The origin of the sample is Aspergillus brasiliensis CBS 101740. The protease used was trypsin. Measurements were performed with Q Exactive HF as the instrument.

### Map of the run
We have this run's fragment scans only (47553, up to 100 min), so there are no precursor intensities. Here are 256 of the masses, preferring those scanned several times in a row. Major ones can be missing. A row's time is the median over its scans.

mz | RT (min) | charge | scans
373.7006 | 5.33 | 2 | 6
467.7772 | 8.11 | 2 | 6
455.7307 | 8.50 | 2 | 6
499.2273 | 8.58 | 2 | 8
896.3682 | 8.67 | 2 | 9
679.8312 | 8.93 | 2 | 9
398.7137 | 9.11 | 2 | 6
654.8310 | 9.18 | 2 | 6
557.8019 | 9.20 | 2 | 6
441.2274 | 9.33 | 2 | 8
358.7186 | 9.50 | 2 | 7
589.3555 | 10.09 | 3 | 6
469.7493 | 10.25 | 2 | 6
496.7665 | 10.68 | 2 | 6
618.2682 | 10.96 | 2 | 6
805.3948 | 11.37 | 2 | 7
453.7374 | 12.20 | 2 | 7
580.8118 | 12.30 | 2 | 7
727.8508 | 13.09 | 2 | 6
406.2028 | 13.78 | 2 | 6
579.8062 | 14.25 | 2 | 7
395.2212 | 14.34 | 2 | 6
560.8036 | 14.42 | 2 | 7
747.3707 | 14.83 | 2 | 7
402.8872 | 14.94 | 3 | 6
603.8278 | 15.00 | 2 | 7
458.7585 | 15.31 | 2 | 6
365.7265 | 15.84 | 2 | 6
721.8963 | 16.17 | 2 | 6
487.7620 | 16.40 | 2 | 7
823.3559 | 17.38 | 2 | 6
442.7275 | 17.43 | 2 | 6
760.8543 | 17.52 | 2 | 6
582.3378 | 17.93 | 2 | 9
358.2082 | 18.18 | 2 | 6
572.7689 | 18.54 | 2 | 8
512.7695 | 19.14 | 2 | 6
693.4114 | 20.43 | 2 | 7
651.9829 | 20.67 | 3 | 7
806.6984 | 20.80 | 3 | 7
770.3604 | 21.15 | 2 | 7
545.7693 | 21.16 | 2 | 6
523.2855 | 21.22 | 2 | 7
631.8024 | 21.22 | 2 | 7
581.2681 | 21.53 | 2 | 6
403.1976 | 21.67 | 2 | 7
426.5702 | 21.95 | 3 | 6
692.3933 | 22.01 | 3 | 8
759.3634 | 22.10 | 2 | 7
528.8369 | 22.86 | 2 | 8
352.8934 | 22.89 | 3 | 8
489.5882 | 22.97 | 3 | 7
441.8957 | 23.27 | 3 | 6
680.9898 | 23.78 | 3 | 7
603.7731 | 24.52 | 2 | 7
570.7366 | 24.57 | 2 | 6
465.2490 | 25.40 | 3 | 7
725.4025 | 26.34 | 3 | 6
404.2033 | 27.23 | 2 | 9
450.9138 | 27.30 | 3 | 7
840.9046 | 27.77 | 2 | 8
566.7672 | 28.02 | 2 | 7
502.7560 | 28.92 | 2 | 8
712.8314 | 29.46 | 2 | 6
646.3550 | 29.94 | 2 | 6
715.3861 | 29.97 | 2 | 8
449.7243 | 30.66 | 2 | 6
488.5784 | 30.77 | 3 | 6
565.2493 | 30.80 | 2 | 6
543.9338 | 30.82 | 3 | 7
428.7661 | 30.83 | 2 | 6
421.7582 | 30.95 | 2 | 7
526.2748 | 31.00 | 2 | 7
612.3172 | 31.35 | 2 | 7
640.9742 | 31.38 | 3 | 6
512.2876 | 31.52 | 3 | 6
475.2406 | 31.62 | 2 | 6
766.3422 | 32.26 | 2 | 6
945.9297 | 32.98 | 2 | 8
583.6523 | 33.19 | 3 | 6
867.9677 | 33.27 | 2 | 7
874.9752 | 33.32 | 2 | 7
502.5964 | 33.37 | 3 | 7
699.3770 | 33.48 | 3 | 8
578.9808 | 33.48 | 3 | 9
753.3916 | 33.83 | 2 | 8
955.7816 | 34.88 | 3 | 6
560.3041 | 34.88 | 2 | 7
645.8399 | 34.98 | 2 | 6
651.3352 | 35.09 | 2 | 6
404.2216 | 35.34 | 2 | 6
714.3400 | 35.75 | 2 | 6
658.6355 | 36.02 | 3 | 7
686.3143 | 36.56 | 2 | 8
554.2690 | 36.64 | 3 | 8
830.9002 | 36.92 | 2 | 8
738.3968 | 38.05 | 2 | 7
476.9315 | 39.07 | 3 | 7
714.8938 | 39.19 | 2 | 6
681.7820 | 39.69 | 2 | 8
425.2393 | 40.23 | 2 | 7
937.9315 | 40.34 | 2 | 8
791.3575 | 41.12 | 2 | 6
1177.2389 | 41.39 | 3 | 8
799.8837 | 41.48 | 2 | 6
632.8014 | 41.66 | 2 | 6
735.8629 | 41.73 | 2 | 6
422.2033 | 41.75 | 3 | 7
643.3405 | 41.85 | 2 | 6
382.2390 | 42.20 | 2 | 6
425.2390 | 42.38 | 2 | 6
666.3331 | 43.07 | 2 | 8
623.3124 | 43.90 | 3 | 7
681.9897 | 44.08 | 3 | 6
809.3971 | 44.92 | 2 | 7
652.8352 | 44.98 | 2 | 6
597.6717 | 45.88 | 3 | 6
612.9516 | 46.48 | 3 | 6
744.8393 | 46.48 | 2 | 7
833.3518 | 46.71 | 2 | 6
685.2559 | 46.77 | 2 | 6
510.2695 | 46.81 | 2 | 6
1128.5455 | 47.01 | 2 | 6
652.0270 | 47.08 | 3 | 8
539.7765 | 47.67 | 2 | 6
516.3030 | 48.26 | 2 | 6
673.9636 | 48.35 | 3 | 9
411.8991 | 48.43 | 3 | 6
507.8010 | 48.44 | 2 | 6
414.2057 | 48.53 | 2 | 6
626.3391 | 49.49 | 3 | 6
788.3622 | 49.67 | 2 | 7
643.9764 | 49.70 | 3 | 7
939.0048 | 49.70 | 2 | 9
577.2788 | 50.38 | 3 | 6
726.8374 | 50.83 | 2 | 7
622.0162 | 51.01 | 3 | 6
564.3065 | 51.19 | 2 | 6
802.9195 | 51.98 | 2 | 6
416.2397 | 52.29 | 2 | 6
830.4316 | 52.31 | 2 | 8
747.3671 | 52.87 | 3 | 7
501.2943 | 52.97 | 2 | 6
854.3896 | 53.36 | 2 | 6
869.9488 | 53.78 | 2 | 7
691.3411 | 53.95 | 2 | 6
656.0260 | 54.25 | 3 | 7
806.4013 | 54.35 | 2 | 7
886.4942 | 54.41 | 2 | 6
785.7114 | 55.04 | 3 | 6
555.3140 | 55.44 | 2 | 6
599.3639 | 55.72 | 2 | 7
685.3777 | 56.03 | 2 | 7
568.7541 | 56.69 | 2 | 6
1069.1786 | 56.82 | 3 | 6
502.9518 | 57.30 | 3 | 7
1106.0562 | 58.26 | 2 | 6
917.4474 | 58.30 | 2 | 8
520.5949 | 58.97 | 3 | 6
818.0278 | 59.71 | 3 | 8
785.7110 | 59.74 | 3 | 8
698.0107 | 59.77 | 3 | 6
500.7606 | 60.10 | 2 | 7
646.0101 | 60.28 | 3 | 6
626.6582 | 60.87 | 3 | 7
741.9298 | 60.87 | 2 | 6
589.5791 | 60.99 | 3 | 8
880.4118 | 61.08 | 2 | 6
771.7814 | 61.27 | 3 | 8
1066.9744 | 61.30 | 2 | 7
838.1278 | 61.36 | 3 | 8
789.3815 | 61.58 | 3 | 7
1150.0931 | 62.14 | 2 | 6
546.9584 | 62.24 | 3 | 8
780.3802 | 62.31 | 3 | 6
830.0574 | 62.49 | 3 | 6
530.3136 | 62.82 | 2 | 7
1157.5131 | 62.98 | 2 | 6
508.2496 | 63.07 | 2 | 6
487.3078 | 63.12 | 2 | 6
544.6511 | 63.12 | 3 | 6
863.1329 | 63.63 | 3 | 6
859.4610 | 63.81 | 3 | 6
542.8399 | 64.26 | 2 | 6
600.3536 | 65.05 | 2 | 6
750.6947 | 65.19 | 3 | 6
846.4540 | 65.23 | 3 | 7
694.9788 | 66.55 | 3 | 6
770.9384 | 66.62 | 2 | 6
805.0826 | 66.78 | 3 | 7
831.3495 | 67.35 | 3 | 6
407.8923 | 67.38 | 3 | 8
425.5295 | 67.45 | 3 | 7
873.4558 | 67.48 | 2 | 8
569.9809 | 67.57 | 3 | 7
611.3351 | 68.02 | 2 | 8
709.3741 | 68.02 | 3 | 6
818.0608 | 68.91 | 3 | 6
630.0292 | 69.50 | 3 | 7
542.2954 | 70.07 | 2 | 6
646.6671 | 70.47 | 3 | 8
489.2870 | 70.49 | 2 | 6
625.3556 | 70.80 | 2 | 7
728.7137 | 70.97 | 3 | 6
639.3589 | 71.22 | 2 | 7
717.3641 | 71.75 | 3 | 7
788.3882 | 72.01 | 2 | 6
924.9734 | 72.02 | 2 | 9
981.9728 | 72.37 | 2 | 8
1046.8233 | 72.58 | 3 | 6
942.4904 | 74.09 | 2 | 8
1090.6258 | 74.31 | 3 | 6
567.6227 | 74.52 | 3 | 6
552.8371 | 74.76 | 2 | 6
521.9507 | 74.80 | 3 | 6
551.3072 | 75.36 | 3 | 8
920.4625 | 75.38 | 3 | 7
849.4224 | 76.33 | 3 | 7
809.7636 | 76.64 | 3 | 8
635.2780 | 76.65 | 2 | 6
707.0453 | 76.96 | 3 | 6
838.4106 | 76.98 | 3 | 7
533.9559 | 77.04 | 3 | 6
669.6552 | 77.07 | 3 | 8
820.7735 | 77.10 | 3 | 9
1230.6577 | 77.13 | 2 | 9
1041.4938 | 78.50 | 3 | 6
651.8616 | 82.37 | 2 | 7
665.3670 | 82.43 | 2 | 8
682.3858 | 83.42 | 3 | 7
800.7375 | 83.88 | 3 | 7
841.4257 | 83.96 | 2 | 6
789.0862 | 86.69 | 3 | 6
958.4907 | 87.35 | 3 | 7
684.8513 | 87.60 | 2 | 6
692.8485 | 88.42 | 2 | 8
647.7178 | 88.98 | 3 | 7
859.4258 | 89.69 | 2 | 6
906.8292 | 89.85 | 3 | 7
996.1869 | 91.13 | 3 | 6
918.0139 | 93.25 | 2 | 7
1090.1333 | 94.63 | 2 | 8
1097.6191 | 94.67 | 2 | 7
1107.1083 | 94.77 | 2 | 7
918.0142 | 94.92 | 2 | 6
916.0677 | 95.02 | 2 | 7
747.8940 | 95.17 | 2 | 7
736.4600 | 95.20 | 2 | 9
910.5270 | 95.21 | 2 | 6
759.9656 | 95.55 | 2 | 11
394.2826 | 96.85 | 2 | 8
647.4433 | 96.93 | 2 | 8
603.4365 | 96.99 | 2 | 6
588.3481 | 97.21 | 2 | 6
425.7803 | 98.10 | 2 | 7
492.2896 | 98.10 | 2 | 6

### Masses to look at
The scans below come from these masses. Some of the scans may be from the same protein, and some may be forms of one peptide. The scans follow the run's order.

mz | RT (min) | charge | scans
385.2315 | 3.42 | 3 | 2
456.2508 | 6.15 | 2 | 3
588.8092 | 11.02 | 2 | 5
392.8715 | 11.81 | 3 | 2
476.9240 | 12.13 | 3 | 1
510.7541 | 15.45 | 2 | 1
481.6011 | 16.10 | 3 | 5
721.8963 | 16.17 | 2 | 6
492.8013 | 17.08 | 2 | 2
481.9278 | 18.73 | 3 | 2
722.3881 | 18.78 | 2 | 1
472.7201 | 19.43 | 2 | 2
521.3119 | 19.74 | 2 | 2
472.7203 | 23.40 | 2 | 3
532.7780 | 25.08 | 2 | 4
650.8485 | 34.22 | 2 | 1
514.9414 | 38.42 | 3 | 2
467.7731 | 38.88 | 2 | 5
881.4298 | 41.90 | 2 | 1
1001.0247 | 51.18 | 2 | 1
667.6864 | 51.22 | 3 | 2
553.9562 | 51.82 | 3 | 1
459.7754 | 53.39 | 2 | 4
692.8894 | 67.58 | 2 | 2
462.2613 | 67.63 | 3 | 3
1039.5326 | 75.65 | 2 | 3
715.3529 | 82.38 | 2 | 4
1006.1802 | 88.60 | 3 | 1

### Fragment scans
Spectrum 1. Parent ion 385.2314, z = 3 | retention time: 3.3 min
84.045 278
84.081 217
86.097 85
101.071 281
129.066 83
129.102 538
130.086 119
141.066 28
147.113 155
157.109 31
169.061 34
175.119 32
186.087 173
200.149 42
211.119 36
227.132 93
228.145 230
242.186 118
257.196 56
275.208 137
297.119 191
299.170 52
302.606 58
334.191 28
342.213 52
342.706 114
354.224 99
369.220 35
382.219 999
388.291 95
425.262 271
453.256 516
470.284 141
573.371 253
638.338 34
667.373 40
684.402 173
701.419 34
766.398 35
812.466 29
Suggested sequence: RAPGAQGQLKK (prob. 0.99)
Peak identities: immonium Q-NH3 = 84.045, immonium K-NH3 = 84.081, immonium L/I = 86.097, immonium Q = 101.071, int GA = 129.066, y_1-H2O = 129.102, y_1-NH3 = 130.086, y_1 = 147.113, int QG = 186.087, a_2 = 200.149, b_2-NH3 = 211.119, b_5(2+) = 227.132, b_2 = 228.145, int LK = 242.186, y_2-H2O = 257.196, y_2 = 275.208, int GQL = 299.170, y_6-NH3(2+) = 342.706, a_4 = 354.224, b_4 = 382.219, y_3 = 388.291, a_5 = 425.262, b_5 = 453.256, y_5 = 573.371, b_7 = 638.338, y_6-NH3 = 684.402, b_8 = 766.398, y_8-NH3 = 812.466

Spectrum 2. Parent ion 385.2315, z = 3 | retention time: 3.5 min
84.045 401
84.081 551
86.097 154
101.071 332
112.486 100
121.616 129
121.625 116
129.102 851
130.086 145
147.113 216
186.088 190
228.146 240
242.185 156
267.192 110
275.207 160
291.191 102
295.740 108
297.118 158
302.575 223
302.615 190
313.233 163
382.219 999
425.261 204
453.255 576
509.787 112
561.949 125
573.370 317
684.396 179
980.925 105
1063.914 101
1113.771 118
The same precursor as scan 1 and at about the same time. Recurring here: that scan's b_2, b_4, b_5, y_1, y_2 and y_5.
Suggested sequence: RAPGAQGQLKK (prob. 0.99)
Peak identities: immonium Q-NH3 = 84.045, immonium K-NH3 = 84.081, immonium L/I = 86.097, immonium Q = 101.071, y_1-H2O = 129.102, y_1-NH3 = 130.086, y_1 = 147.113, b_2 = 228.146, y_2 = 275.207, b_4 = 382.219, a_5 = 425.261, b_5 = 453.255, y_5 = 573.370, y_6-NH3 = 684.396

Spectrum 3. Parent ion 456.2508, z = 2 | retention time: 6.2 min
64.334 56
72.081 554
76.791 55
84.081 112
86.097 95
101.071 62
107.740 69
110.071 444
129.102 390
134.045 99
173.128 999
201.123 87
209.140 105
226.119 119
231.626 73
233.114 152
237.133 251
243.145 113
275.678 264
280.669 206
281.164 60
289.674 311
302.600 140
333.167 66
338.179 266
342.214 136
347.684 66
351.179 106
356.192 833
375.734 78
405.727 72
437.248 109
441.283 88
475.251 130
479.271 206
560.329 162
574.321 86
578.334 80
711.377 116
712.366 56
Suggested sequence: TVHAELGGK (prob. 0.90)
Peak identities: immonium V = 72.081, immonium K-NH3 = 84.081, immonium L/I = 86.097, immonium H = 110.071, y_1-H2O = 129.102, a_2 = 173.128, b_2 = 201.123, int VH-CO = 209.140, int VH = 237.133, y_3-H2O = 243.145, b_3 = 338.179, y_7(2+) = 356.192, y_8(2+) = 405.727, y_6 = 574.321, y_7 = 711.377

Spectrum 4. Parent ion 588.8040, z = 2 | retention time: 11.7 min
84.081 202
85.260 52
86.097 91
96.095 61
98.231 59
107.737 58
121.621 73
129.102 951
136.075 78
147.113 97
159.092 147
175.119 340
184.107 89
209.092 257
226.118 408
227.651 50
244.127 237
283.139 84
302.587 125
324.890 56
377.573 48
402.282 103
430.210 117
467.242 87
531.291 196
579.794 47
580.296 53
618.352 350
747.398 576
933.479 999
Suggested sequence: DKWESEVKR (prob. 0.99)
Peak identities: immonium K-NH3 = 84.081, immonium W = 159.092, y_1 = 175.119, b_2-H2O = 226.118, b_2 = 244.127, y_3 = 402.282, b_3 = 430.210, y_7(2+) = 467.242, y_8(2+) = 531.291, precursor-H2O(2+) = 579.794, precursor-NH3(2+) = 580.296, y_5 = 618.352, y_6 = 747.398, y_7 = 933.479

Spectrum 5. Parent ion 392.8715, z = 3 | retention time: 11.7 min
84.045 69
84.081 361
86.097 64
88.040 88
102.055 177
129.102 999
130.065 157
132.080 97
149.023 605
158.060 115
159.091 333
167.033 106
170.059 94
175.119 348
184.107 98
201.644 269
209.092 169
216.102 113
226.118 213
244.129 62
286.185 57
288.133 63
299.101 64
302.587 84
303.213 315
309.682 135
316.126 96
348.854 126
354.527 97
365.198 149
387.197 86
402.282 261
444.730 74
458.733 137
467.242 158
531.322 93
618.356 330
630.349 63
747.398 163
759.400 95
The same neutral mass as scan 4, in a different charge state and at about the same time. Shared peaks include scan 4's b_2, y_1, y_3, y_5, y_6 and y_7(2+).
Suggested sequence: DKWESEVKR (prob. 0.99)
Peak identities: immonium E-H2O = 84.045, immonium K-NH3 = 84.081, a_1 = 88.040, immonium E = 102.055, immonium W = 159.091, y_1 = 175.119, y_3(2+) = 201.644, b_2-H2O = 226.118, b_2 = 244.129, y_2-NH3 = 286.185, int WE-CO = 288.133, y_2 = 303.213, y_5(2+) = 309.682, int WE = 316.126, y_8(3+) = 354.527, y_6-H2O(2+) = 365.198, precursor-NH3(3+) = 387.197, y_3 = 402.282, y_7-NH3(2+) = 458.733, y_7(2+) = 467.242, y_4 = 531.322, y_5 = 618.356, y_6 = 747.398

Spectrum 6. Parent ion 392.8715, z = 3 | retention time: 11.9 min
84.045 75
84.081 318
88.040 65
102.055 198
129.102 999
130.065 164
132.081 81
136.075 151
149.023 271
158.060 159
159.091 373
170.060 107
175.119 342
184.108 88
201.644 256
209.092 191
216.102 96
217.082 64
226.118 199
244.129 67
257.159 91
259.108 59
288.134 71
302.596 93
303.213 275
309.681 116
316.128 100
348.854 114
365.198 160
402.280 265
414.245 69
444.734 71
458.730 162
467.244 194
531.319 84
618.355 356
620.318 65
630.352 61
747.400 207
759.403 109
The same precursor as scan 5 and at about the same time. Recurring here: scan 5's y_2, y_3, y_3(2+), y_4, y_5, y_5(2+), y_6 and y_7(2+).
Suggested sequence: DKWESEVKR (prob. 0.99)
Peak identities: immonium E-H2O = 84.045, immonium K-NH3 = 84.081, a_1 = 88.040, immonium E = 102.055, immonium W = 159.091, y_1 = 175.119, y_3(2+) = 201.644, int ES = 217.082, b_2-H2O = 226.118, b_2 = 244.129, y_4-H2O(2+) = 257.159, int WE-CO = 288.134, y_2 = 303.213, y_5(2+) = 309.681, int WE = 316.128, y_6-H2O(2+) = 365.198, y_3 = 402.280, y_7-NH3(2+) = 458.730, y_7(2+) = 467.244, y_4 = 531.319, y_5 = 618.355, y_6 = 747.400

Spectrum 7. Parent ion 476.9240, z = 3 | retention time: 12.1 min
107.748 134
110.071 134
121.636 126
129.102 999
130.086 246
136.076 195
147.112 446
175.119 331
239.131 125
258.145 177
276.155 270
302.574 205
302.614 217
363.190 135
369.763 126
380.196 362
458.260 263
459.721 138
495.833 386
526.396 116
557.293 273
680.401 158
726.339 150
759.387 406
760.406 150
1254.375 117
Suggested sequence: KLDEALPEKEEK (prob. 0.90)
Peak identities: y_1-H2O = 129.102, y_1-NH3 = 130.086, y_1 = 147.112, y_2-H2O = 258.145, y_2 = 276.155, y_6(2+) = 380.196, b_5 = 557.293, y_6 = 759.387

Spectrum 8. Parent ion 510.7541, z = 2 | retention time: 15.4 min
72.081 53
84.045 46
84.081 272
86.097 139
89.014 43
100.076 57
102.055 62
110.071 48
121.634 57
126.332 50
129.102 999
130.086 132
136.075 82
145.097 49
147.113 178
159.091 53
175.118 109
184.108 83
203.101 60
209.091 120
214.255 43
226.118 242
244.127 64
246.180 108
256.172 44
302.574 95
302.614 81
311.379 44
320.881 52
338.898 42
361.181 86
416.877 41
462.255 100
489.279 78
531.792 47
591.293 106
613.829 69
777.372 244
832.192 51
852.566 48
Relative to scan 5, the neutral mass is about 156.10 Da lighter. The peaks in common include scan 5's b_2. Shifted by that mass: that scan's y_2 to 147.113 (y_1 here), y_3 to 246.180 (y_2 here), y_5 to 462.255 (y_4 here), y_6 to 591.293 (y_5 here).
Suggested sequence: DKWESEVK (prob. 0.99)
Peak identities: immonium V = 72.081, immonium E-H2O = 84.045, immonium K-NH3 = 84.081, immonium E = 102.055, y_1-H2O = 129.102, y_1-NH3 = 130.086, y_1 = 147.113, immonium W = 159.091, b_2-H2O = 226.118, b_2 = 244.127, y_2 = 246.180, y_4 = 462.255, y_5 = 591.293, y_6 = 777.372

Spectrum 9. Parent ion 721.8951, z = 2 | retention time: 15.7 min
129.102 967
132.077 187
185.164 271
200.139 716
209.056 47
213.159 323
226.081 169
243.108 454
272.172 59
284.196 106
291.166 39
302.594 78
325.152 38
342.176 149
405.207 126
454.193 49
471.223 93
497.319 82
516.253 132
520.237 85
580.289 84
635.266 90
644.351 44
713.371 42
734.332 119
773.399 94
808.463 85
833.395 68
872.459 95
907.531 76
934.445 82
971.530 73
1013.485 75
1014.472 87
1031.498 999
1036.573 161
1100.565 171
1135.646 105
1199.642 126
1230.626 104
Suggested sequence: LVAKPTVVDDNGSK (prob. 0.99)
Peak identities: y_1-H2O = 129.102, a_2 = 185.164, b_2 = 213.159, b_3 = 284.196, y_3 = 291.166, y_4 = 405.207, y_10(2+) = 516.253, y_5 = 520.237, y_6 = 635.266, y_7 = 734.332, y_8 = 833.395, y_9 = 934.445, y_10-H2O = 1013.485, y_10-NH3 = 1014.472, y_10 = 1031.498, y_12 = 1230.626

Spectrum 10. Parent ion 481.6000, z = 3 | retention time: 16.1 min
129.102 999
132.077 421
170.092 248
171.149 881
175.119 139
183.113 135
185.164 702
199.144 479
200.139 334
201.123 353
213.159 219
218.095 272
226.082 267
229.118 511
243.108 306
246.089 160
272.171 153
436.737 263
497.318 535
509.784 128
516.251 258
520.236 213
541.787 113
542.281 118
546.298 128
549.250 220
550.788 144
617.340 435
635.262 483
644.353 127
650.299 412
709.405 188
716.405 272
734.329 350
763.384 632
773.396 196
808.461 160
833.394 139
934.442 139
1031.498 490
The same neutral mass as scan 9, in a different charge state and at about the same time. Shared peaks include that scan's b_2, y_5, y_6, y_7, y_8, y_9, y_10 and y_10(2+).
Suggested sequence: LVAKPTVVDDNGSK (prob. 0.99)
Peak identities: y_1-H2O = 129.102, a_2 = 185.164, b_2 = 213.159, y_10(2+) = 516.251, y_5 = 520.236, y_6 = 635.262, y_7 = 734.329, y_8 = 833.394, y_9 = 934.442, y_10 = 1031.498

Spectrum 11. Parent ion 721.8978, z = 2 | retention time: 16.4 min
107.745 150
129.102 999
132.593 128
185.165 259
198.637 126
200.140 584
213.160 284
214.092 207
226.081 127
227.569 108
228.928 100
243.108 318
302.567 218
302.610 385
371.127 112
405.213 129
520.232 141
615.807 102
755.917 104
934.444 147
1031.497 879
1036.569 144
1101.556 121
Same neutral mass as scan 10, in a different charge state and at about the same time. Recurring here: that scan's b_2, y_5, y_9 and y_10.
Suggested sequence: LVAKPTVVDDNGSK (prob. 0.90)
Peak identities: y_1-H2O = 129.102, a_2 = 185.165, b_2 = 213.160, y_4 = 405.213, y_5 = 520.232, y_9 = 934.444, y_10 = 1031.497

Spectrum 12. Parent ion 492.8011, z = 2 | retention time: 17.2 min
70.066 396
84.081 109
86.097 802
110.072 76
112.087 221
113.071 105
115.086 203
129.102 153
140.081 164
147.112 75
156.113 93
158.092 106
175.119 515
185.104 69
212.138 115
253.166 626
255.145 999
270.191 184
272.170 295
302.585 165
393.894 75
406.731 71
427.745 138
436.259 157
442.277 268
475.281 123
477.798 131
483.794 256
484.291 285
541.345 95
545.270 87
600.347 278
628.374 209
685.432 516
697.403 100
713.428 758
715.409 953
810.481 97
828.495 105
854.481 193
Suggested sequence: LRSSVGLPR (prob. 0.99)
Peak identities: immonium P = 70.066, immonium L/I = 86.097, immonium R-NH3 = 112.087, y_1-NH3 = 158.092, y_1 = 175.119, b_2-NH3 = 253.166, y_2-NH3 = 255.145, b_2 = 270.191, y_2 = 272.170, y_8-NH3(2+) = 427.745, y_8(2+) = 436.259, y_4 = 442.277, precursor-H2O(2+) = 483.794, precursor-NH3(2+) = 484.291, y_5 = 541.345, b_6 = 600.347, y_6 = 628.374, a_7 = 685.432, y_7-H2O = 697.403, b_7 = 713.428, y_7 = 715.409, b_8 = 810.481, y_8-NH3 = 854.481

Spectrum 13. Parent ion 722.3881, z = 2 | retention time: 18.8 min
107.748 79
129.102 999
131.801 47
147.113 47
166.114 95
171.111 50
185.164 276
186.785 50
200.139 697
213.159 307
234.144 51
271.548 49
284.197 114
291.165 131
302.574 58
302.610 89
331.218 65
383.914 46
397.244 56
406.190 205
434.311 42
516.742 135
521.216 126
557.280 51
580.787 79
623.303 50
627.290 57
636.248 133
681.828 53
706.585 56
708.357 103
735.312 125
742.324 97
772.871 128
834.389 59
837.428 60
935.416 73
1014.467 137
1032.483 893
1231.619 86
Against scan 11, the neutral mass is about 0.98 Da heavier. Recurring here: that scan's b_2. Shifted by that mass: that scan's y_4 to 406.190, y_5 to 521.216, y_9 to 935.416, y_10 to 1032.483.
Suggested sequence: LVAKPTVVDDN[+0.9840]GSK (prob. 0.99)
Peak identities: y_1-H2O = 129.102, y_1 = 147.113, int VA = 171.111, a_2 = 185.164, int AK = 200.139, b_2 = 213.159, y_2 = 234.144, b_3 = 284.197, y_3 = 291.165, int PTVV = 397.244, y_4 = 406.190, y_10(2+) = 516.742, y_5 = 521.216, y_11(2+) = 580.787, y_6 = 636.248, y_7 = 735.312, y_8 = 834.389, y_9 = 935.416, y_10-H2O = 1014.467, y_10 = 1032.483, y_12 = 1231.619

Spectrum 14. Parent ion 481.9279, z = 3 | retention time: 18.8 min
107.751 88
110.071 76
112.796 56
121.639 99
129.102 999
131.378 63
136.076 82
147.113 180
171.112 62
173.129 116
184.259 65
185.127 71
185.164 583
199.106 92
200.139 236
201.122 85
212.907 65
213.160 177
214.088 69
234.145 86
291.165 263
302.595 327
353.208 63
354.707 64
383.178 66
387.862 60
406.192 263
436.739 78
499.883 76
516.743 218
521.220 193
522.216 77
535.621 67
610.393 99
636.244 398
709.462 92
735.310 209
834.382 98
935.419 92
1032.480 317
Same neutral mass as scan 13, at another charge and at about the same time. The peaks in common include that scan's y_4, y_5, y_6, y_7, y_8, y_9, y_10 and y_10(2+).
Suggested sequence: LVAKPTVVDDN[+0.9840]GSK (prob. 0.99)
Peak identities: y_1-H2O = 129.102, y_1 = 147.113, int VA = 171.112, int TV-CO = 173.129, a_2 = 185.164, int PT = 199.106, int AK = 200.139, int TV = 201.122, b_2 = 213.160, y_2 = 234.145, y_3 = 291.165, y_4 = 406.192, y_10(2+) = 516.743, y_5 = 521.220, b_6 = 610.393, y_6 = 636.244, b_7 = 709.462, y_7 = 735.310, y_8 = 834.382, y_9 = 935.419, y_10 = 1032.480

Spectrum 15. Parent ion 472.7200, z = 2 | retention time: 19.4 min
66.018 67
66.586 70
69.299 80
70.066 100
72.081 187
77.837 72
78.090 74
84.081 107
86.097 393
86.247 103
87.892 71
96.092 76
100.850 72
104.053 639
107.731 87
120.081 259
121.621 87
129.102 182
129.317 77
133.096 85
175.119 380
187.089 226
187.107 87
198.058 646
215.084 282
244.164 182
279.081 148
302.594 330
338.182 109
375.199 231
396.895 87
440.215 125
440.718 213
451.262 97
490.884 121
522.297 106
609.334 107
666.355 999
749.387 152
Suggested sequence: M[+15.9949]MGSALYR (prob. 0.50); else MM[+15.9949]GSALYR (prob. 0.45)
The fragments leave the site open.
Peak identities (first sequence): immonium L/I = 86.097, immonium M = 104.053, y_1 = 175.119, b_2-CH4SO = 215.084, b_2 = 279.081, y_2 = 338.182, precursor-CH4SO(2+) = 440.718, y_3 = 451.262, y_4 = 522.297, y_5 = 609.334, y_6 = 666.355

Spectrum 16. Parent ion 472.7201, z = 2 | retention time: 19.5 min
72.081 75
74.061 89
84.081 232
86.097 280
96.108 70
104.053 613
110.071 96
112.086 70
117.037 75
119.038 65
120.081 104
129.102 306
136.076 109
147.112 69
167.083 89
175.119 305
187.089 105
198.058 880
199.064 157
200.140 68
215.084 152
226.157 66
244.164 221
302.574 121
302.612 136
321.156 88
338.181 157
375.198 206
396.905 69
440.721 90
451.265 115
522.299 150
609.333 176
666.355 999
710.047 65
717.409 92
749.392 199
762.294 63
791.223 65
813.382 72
Suggested sequence: MM[+15.9949]GSALYR (prob. 0.75); else M[+15.9949]MGSALYR (prob. 0.25)
The fragments leave the site open.
Peak identities (first sequence): immonium L/I = 86.097, immonium M = 104.053, immonium R-NH3 = 112.086, immonium Y = 136.076, y_1 = 175.119, b_2-CH4SO = 215.084, y_2-NH3 = 321.156, y_2 = 338.181, precursor-CH4SO(2+) = 440.721, y_3 = 451.265, y_4 = 522.299, y_5 = 609.333, y_6 = 666.355, y_7-CH4SO = 749.392, y_7 = 813.382

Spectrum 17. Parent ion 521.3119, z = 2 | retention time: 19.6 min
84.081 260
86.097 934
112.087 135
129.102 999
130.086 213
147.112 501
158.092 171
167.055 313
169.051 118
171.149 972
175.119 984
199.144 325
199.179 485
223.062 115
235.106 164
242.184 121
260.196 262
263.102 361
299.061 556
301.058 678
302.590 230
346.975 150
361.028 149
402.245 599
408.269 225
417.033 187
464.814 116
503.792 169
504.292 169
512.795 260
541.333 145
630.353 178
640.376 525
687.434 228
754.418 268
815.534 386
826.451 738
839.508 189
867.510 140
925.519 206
Suggested sequence: VVGRLDNLR (prob. 0.99)
Peak identities: immonium L/I = 86.097, immonium R-NH3 = 112.087, y_1-NH3 = 158.092, a_2 = 171.149, y_1 = 175.119, b_2 = 199.144, y_3 = 402.245, precursor-NH3(2+) = 512.795, y_5 = 630.353, b_6 = 640.376, b_7 = 754.418, y_7-NH3 = 826.451, a_8 = 839.508, b_8 = 867.510, y_8-NH3 = 925.519

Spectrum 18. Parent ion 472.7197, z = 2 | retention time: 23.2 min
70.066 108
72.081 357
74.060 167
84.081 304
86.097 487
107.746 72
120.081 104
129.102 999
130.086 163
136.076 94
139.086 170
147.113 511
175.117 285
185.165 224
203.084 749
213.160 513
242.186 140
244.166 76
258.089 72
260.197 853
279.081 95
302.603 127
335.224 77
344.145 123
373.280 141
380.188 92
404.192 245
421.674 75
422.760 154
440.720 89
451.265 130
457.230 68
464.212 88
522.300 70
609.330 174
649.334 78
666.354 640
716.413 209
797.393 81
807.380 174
Suggested sequence: M[+15.9949]MGSALYR (prob. 0.90); else MM[+15.9949]GSALYR (prob. 0.05)
The fragments leave the site open.
Peak identities (first sequence): immonium L/I = 86.097, immonium Y = 136.076, y_1 = 175.117, b_2 = 279.081, precursor-CH4SO(2+) = 440.720, y_3 = 451.265, y_4 = 522.300, y_5 = 609.330, y_6-NH3 = 649.334, y_6 = 666.354, y_7 = 797.393

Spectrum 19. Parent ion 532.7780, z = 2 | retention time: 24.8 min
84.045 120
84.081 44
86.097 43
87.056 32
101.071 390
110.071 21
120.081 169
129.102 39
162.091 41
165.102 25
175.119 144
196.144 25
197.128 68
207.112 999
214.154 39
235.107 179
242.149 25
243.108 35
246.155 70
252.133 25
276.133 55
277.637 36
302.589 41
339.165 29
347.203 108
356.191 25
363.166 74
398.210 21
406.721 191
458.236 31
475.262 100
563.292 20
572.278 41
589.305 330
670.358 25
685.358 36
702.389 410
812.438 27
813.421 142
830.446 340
Suggested sequence: SFQLNQTAR (prob. 0.99)
Peak identities: immonium Q-NH3 = 84.045, immonium L/I = 86.097, immonium N = 87.056, immonium Q = 101.071, immonium F = 120.081, y_1 = 175.119, a_2 = 207.112, int QL-CO = 214.154, b_2 = 235.107, int QL = 242.149, int NQ = 243.108, y_2 = 246.155, int FQ = 276.133, y_3 = 347.203, int QLN = 356.191, b_3 = 363.166, y_7-H2O(2+) = 406.721, b_4-H2O = 458.236, y_4 = 475.262, b_5-H2O = 572.278, y_5 = 589.305, y_6-NH3 = 685.358, y_6 = 702.389, y_7-H2O = 812.438, y_7-NH3 = 813.421, y_7 = 830.446

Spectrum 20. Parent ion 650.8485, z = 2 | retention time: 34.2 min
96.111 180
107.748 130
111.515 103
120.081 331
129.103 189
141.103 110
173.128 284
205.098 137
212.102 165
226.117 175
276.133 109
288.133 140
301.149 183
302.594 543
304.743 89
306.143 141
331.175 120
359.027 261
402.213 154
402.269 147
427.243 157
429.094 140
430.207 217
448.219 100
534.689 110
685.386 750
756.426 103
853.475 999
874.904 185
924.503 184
Suggested sequence: FGTAAPAPGEVGVK (prob. 0.99)
Peak identities: immonium F = 120.081, y_1-H2O = 129.103, b_2 = 205.098, int APG = 226.117, b_3-H2O = 288.133, int GTAA = 301.149, b_3 = 306.143, y_4 = 402.269, y_9(2+) = 427.243, b_5-H2O = 430.207, b_5 = 448.219, y_7 = 685.386, y_8 = 756.426, y_9 = 853.475, y_10 = 924.503

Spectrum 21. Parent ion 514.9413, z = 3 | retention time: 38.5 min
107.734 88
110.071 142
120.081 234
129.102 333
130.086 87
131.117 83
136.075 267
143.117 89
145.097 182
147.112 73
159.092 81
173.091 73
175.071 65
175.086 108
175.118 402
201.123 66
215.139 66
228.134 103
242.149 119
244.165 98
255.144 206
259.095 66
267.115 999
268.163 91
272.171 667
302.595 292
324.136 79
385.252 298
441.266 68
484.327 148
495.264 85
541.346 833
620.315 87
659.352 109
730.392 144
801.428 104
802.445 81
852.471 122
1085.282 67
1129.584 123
Suggested sequence: unknown

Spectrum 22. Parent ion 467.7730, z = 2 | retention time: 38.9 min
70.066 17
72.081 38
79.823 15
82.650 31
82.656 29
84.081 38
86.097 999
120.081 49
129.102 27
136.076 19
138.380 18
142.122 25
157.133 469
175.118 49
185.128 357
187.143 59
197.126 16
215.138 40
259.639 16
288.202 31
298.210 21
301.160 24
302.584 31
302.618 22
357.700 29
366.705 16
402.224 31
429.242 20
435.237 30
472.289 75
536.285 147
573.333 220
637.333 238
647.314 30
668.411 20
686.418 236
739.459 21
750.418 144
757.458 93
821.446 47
Suggested sequence: LALTTM[+15.9949]LR (prob. 0.99)
Peak identities: immonium L/I = 86.097, a_2 = 157.133, y_1 = 175.118, b_2 = 185.128, int LT-CO = 187.143, int LT = 215.138, y_4-H2O(2+) = 259.639, y_2 = 288.202, b_3 = 298.210, y_6-H2O(2+) = 366.705, y_7-H2O(2+) = 402.224, y_3 = 435.237, y_4-CH4SO = 472.289, y_4 = 536.285, y_5-CH4SO = 573.333, y_5 = 637.333, y_6-CH4SO = 686.418, y_6 = 750.418, y_7-CH4SO = 757.458, y_7 = 821.446

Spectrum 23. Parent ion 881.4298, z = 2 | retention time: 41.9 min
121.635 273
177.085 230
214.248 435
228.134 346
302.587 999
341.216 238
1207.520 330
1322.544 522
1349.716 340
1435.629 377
Suggested sequence: VAGVIDNSMTNDEAVAR (prob. 0.90)
Peak identities: b_3 = 228.134, int AGVI = 341.216, y_11 = 1207.520, y_12 = 1322.544, y_13 = 1435.629

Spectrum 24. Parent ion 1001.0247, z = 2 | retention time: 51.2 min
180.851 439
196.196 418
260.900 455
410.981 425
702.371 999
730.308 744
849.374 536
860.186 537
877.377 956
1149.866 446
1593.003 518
Suggested sequence: GDSVYAHFPLVIPSENKK (prob. 0.60); else other (prob. 0.40)
Peak identities: y_6 = 702.371, b_7 = 730.308, b_8 = 877.377

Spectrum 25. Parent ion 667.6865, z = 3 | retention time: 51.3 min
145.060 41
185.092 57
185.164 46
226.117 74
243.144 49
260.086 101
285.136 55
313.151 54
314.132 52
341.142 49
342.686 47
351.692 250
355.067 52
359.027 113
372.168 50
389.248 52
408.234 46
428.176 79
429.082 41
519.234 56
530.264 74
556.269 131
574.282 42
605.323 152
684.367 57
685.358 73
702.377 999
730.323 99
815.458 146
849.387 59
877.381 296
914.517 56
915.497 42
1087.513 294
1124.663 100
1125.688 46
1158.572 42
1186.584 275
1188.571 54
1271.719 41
Suggested sequence: GDSVYAHFPLVIPSENKK (prob. 0.90)
Peak identities: a_2 = 145.060, int PS = 185.092, int NK = 243.144, b_3 = 260.086, int HF = 285.136, int PSE = 314.132, b_4-H2O = 341.142, y_6-H2O(2+) = 342.686, y_6(2+) = 351.692, int YAH = 372.168, y_3 = 389.248, y_7(2+) = 408.234, int PSEN = 428.176, int YAHF = 519.234, int PSENK = 556.269, y_5 = 605.323, y_6-H2O = 684.367, y_6 = 702.377, y_7 = 815.458, a_8 = 849.387, b_8 = 877.381, y_8 = 914.517, b_10 = 1087.513, y_10 = 1124.663, b_11 = 1186.584, y_11 = 1271.719

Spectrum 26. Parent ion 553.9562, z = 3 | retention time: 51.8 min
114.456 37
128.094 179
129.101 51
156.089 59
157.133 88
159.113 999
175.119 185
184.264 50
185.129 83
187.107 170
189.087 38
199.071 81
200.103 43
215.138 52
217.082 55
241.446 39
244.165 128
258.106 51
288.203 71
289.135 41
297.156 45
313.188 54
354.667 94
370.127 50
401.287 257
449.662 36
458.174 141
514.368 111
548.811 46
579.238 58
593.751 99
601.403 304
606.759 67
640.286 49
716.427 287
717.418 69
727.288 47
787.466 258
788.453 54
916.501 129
Suggested sequence: LAQENTSEADSLLLR (prob. 0.99)
Peak identities: a_2 = 157.133, y_1 = 175.119, b_2 = 185.129, y_2 = 288.203, b_3 = 313.188, y_3 = 401.287, y_4 = 514.368, y_5 = 601.403, b_6-NH3 = 640.286, y_6 = 716.427, y_7 = 787.466, y_8 = 916.501

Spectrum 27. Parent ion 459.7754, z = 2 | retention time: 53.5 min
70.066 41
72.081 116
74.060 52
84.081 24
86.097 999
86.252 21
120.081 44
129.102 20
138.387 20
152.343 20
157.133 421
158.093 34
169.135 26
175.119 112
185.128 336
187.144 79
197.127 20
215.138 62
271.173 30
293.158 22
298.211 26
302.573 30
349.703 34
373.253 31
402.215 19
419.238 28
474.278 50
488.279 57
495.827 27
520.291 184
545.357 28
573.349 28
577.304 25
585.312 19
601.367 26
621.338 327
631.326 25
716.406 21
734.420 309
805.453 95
Relative to scan 22, the neutral mass is about 16.00 Da lighter. Recurring here: that scan's b_2, b_3 and y_1. Shifted by that mass: that scan's y_3 to 419.238, y_4 to 520.291, y_5 to 621.338, y_6 to 734.420, y_7 to 805.453.
Suggested sequence: LALTTMLR (prob. 0.99)
Peak identities: immonium T = 74.060, immonium L/I = 86.097, a_2 = 157.133, y_1-NH3 = 158.093, y_1 = 175.119, b_2 = 185.128, int LT-CO = 187.144, int LT-H2O = 197.127, int LT = 215.138, y_2-NH3 = 271.173, b_3 = 298.211, y_3-NH3 = 402.215, y_3 = 419.238, y_4 = 520.291, y_5 = 621.338, y_6-H2O = 716.406, y_6 = 734.420, y_7 = 805.453

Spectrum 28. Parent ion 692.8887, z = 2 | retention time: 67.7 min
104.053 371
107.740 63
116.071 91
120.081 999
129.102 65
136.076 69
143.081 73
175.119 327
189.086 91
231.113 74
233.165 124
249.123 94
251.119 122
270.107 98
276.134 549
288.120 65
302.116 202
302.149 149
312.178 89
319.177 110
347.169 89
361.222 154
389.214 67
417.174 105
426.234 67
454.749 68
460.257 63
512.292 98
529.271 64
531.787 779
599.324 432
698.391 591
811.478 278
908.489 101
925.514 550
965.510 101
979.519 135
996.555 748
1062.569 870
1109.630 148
Suggested sequence: AGFIANLVSSLHR (prob. 0.99)
Peak identities: immonium F = 120.081, y_1 = 175.119, b_3 = 276.134, y_2 = 312.178, a_4 = 361.222, b_4 = 389.214, y_8-NH3(2+) = 454.749, b_5 = 460.257, y_4 = 512.292, y_5 = 599.324, y_6 = 698.391, y_7 = 811.478, y_8-NH3 = 908.489, y_8 = 925.514, y_9-NH3 = 979.519, y_9 = 996.555, y_10 = 1109.630

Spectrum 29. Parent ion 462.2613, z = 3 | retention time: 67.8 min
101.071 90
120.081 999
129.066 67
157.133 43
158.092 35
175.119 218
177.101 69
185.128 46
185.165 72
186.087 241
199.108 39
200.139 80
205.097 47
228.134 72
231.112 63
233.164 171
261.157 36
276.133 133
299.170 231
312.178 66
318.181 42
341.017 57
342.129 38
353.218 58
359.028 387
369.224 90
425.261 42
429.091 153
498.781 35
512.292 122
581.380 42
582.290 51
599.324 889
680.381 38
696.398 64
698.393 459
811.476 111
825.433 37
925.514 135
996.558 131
The same neutral mass as scan 28, in a different charge state and at about the same time. Shared peaks include that scan's y_1, y_2, y_4, y_5, y_6, y_7, y_8 and y_9.
Suggested sequence: AGFIANLVSSLHR (prob. 0.99)
Peak identities: a_2 = 101.071, immonium F = 120.081, b_2 = 129.066, int IA-CO = 157.133, y_1-NH3 = 158.092, y_1 = 175.119, int GF-CO = 177.101, int IA = 185.128, int AN = 186.087, int NL-CO = 200.139, int GF = 205.097, int NL = 228.134, int FI-CO = 233.164, int FI = 261.157, b_3 = 276.133, int IAN = 299.170, y_2 = 312.178, int GFI = 318.181, y_3 = 425.261, y_9(2+) = 498.781, y_4 = 512.292, y_5 = 599.324, y_6-H2O = 680.381, y_6 = 698.393, y_7 = 811.476, y_8 = 925.514, y_9 = 996.558

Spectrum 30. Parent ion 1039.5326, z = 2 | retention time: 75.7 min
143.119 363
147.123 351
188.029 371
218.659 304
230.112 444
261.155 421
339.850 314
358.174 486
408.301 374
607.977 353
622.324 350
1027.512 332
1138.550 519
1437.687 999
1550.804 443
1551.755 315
Suggested sequence: AVTQQLGELTMANVDFVNK (prob. 0.90)
Peak identities: a_2 = 143.119, int TQ = 230.112, y_2 = 261.155, int TQQ = 358.174, y_5 = 622.324, y_10 = 1138.550, y_13 = 1437.687, y_14 = 1550.804

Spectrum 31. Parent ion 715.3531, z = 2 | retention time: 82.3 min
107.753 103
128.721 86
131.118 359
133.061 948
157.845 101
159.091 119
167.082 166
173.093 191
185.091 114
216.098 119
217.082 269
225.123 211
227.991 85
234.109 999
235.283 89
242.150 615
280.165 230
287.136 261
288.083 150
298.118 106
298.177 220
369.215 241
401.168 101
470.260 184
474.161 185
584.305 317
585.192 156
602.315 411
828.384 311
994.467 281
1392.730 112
Suggested sequence: IQWDGDLPSLATN (prob. 0.90)
Peak identities: y_1 = 133.061, immonium W = 159.091, int PS-H2O = 167.082, int AT = 173.093, int PS = 185.091, y_2-H2O = 216.098, y_2-NH3 = 217.082, b_2-NH3 = 225.123, y_2 = 234.109, b_2 = 242.150, int LPS-H2O = 280.165, y_3-H2O = 287.136, int DGD = 288.083, int LPS = 298.177, int PSLA = 369.215, int DGDL = 401.168, int PSLAT = 470.260, int WDGD = 474.161, y_6-H2O = 584.305, y_6 = 602.315, b_7 = 828.384, b_9-H2O = 994.467

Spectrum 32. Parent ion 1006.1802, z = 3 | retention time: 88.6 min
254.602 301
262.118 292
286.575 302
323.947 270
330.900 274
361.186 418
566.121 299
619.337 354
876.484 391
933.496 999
Suggested sequence: FNVPTAAGGTAPAAGNDWLSAIGSAVASVASGK selected as M+1 (prob. 0.60); else other (prob. 0.40)
Peak identities: b_2 = 262.118, b_3 = 361.186, y_7 = 619.337, y_10 = 876.484, y_11 = 933.496

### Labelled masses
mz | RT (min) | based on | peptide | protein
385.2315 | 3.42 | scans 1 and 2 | RAPGAQGQLKK | linoleate 8R-lipoxygenase (A0A1L9UH05)
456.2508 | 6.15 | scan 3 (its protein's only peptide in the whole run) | TVHAELGGK | aldehyde dehydrogenase (NAD(+)) (A0A1L9UFX7) (rests on one peptide)
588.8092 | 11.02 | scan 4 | DKWESEVKR | linoleate 8R-lipoxygenase (A0A1L9UH05)
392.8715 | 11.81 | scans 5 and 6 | DKWESEVKR | linoleate 8R-lipoxygenase (A0A1L9UH05)
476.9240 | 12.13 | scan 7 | KLDEALPEKEEK | SAP domain-containing protein (A0A1L9UXC0)
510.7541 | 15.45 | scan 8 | DKWESEVK | linoleate 8R-lipoxygenase (A0A1L9UH05)
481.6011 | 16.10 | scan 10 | LVAKPTVVDDNGSK | linoleate 8R-lipoxygenase (A0A1L9UH05)
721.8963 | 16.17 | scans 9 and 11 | LVAKPTVVDDNGSK | linoleate 8R-lipoxygenase (A0A1L9UH05)
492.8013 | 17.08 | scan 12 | LRSSVGLPR | linoleate 8R-lipoxygenase (A0A1L9UH05)
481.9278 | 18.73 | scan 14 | LVAKPTVVDDN[+0.9840]GSK | linoleate 8R-lipoxygenase (A0A1L9UH05)
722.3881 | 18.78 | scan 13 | LVAKPTVVDDN[+0.9840]GSK | linoleate 8R-lipoxygenase (A0A1L9UH05)
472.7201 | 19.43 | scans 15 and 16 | MM[+15.9949]GSALYR (site uncertain) | linoleate 8R-lipoxygenase (A0A1L9UH05)
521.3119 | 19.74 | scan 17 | VVGRLDNLR | linoleate 8R-lipoxygenase (A0A1L9UH05)
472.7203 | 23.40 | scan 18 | M[+15.9949]MGSALYR (site uncertain) | linoleate 8R-lipoxygenase (A0A1L9UH05)
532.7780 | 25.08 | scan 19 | SFQLNQTAR | linoleate 8R-lipoxygenase (A0A1L9UH05)
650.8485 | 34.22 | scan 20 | FGTAAPAPGEVGVK | SAP domain-containing protein (A0A1L9UXC0)
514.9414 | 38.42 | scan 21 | unlabelled | -
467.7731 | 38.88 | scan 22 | LALTTM[+15.9949]LR | linoleate 8R-lipoxygenase (A0A1L9UH05)
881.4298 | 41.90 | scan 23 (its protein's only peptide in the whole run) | VAGVIDNSMTNDEAVAR | Ca3427-like PBP 2 domain-containing protein (A0A1L9UCF9) (rests on one peptide)
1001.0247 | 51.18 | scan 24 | GDSVYAHFPLVIPSENKK (uncertain) | linoleate 8R-lipoxygenase (A0A1L9UH05), if the peptide is right
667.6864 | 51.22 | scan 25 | GDSVYAHFPLVIPSENKK | linoleate 8R-lipoxygenase (A0A1L9UH05)
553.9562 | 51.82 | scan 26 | LAQENTSEADSLLLR | linoleate 8R-lipoxygenase (A0A1L9UH05)
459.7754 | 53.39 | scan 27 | LALTTMLR | linoleate 8R-lipoxygenase (A0A1L9UH05)
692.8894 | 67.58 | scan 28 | AGFIANLVSSLHR | linoleate 8R-lipoxygenase (A0A1L9UH05)
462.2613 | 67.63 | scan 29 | AGFIANLVSSLHR | linoleate 8R-lipoxygenase (A0A1L9UH05)
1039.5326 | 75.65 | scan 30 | AVTQQLGELTMANVDFVNK | linoleate 8R-lipoxygenase (A0A1L9UH05)
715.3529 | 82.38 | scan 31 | IQWDGDLPSLATN | linoleate 8R-lipoxygenase (A0A1L9UH05)
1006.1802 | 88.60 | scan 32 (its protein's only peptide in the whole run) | FNVPTAAGGTAPAAGNDWLSAIGSAVASVASGK selected as M+1 (uncertain) | Protein YOP1 (A0A1L9UJH0), if the peptide is right (rests on one peptide)

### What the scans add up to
- Scans 1, 2, 4, 5, 6, 8, 9, 10, 11, 12, 13, 14, 15, 16, 17, 18, 19, 22, 25, 26, 27, 28, 29, 30 and 31: 14 peptides of linoleate 8R-lipoxygenase (ASPBRDRAFT_127895, A0A1L9UH05). These scans cover residues 615-632, 711-727, 808-848, 915-929, 937-959, 1015-1042 and 1069-1081 of its 1081 residues. Scan 24 may belong here too.
- Scans 7 and 20: 2 peptides of SAP domain-containing protein (ASPBRDRAFT_402089, A0A1L9UXC0). These scans cover residues 170-195 of its 279 residues.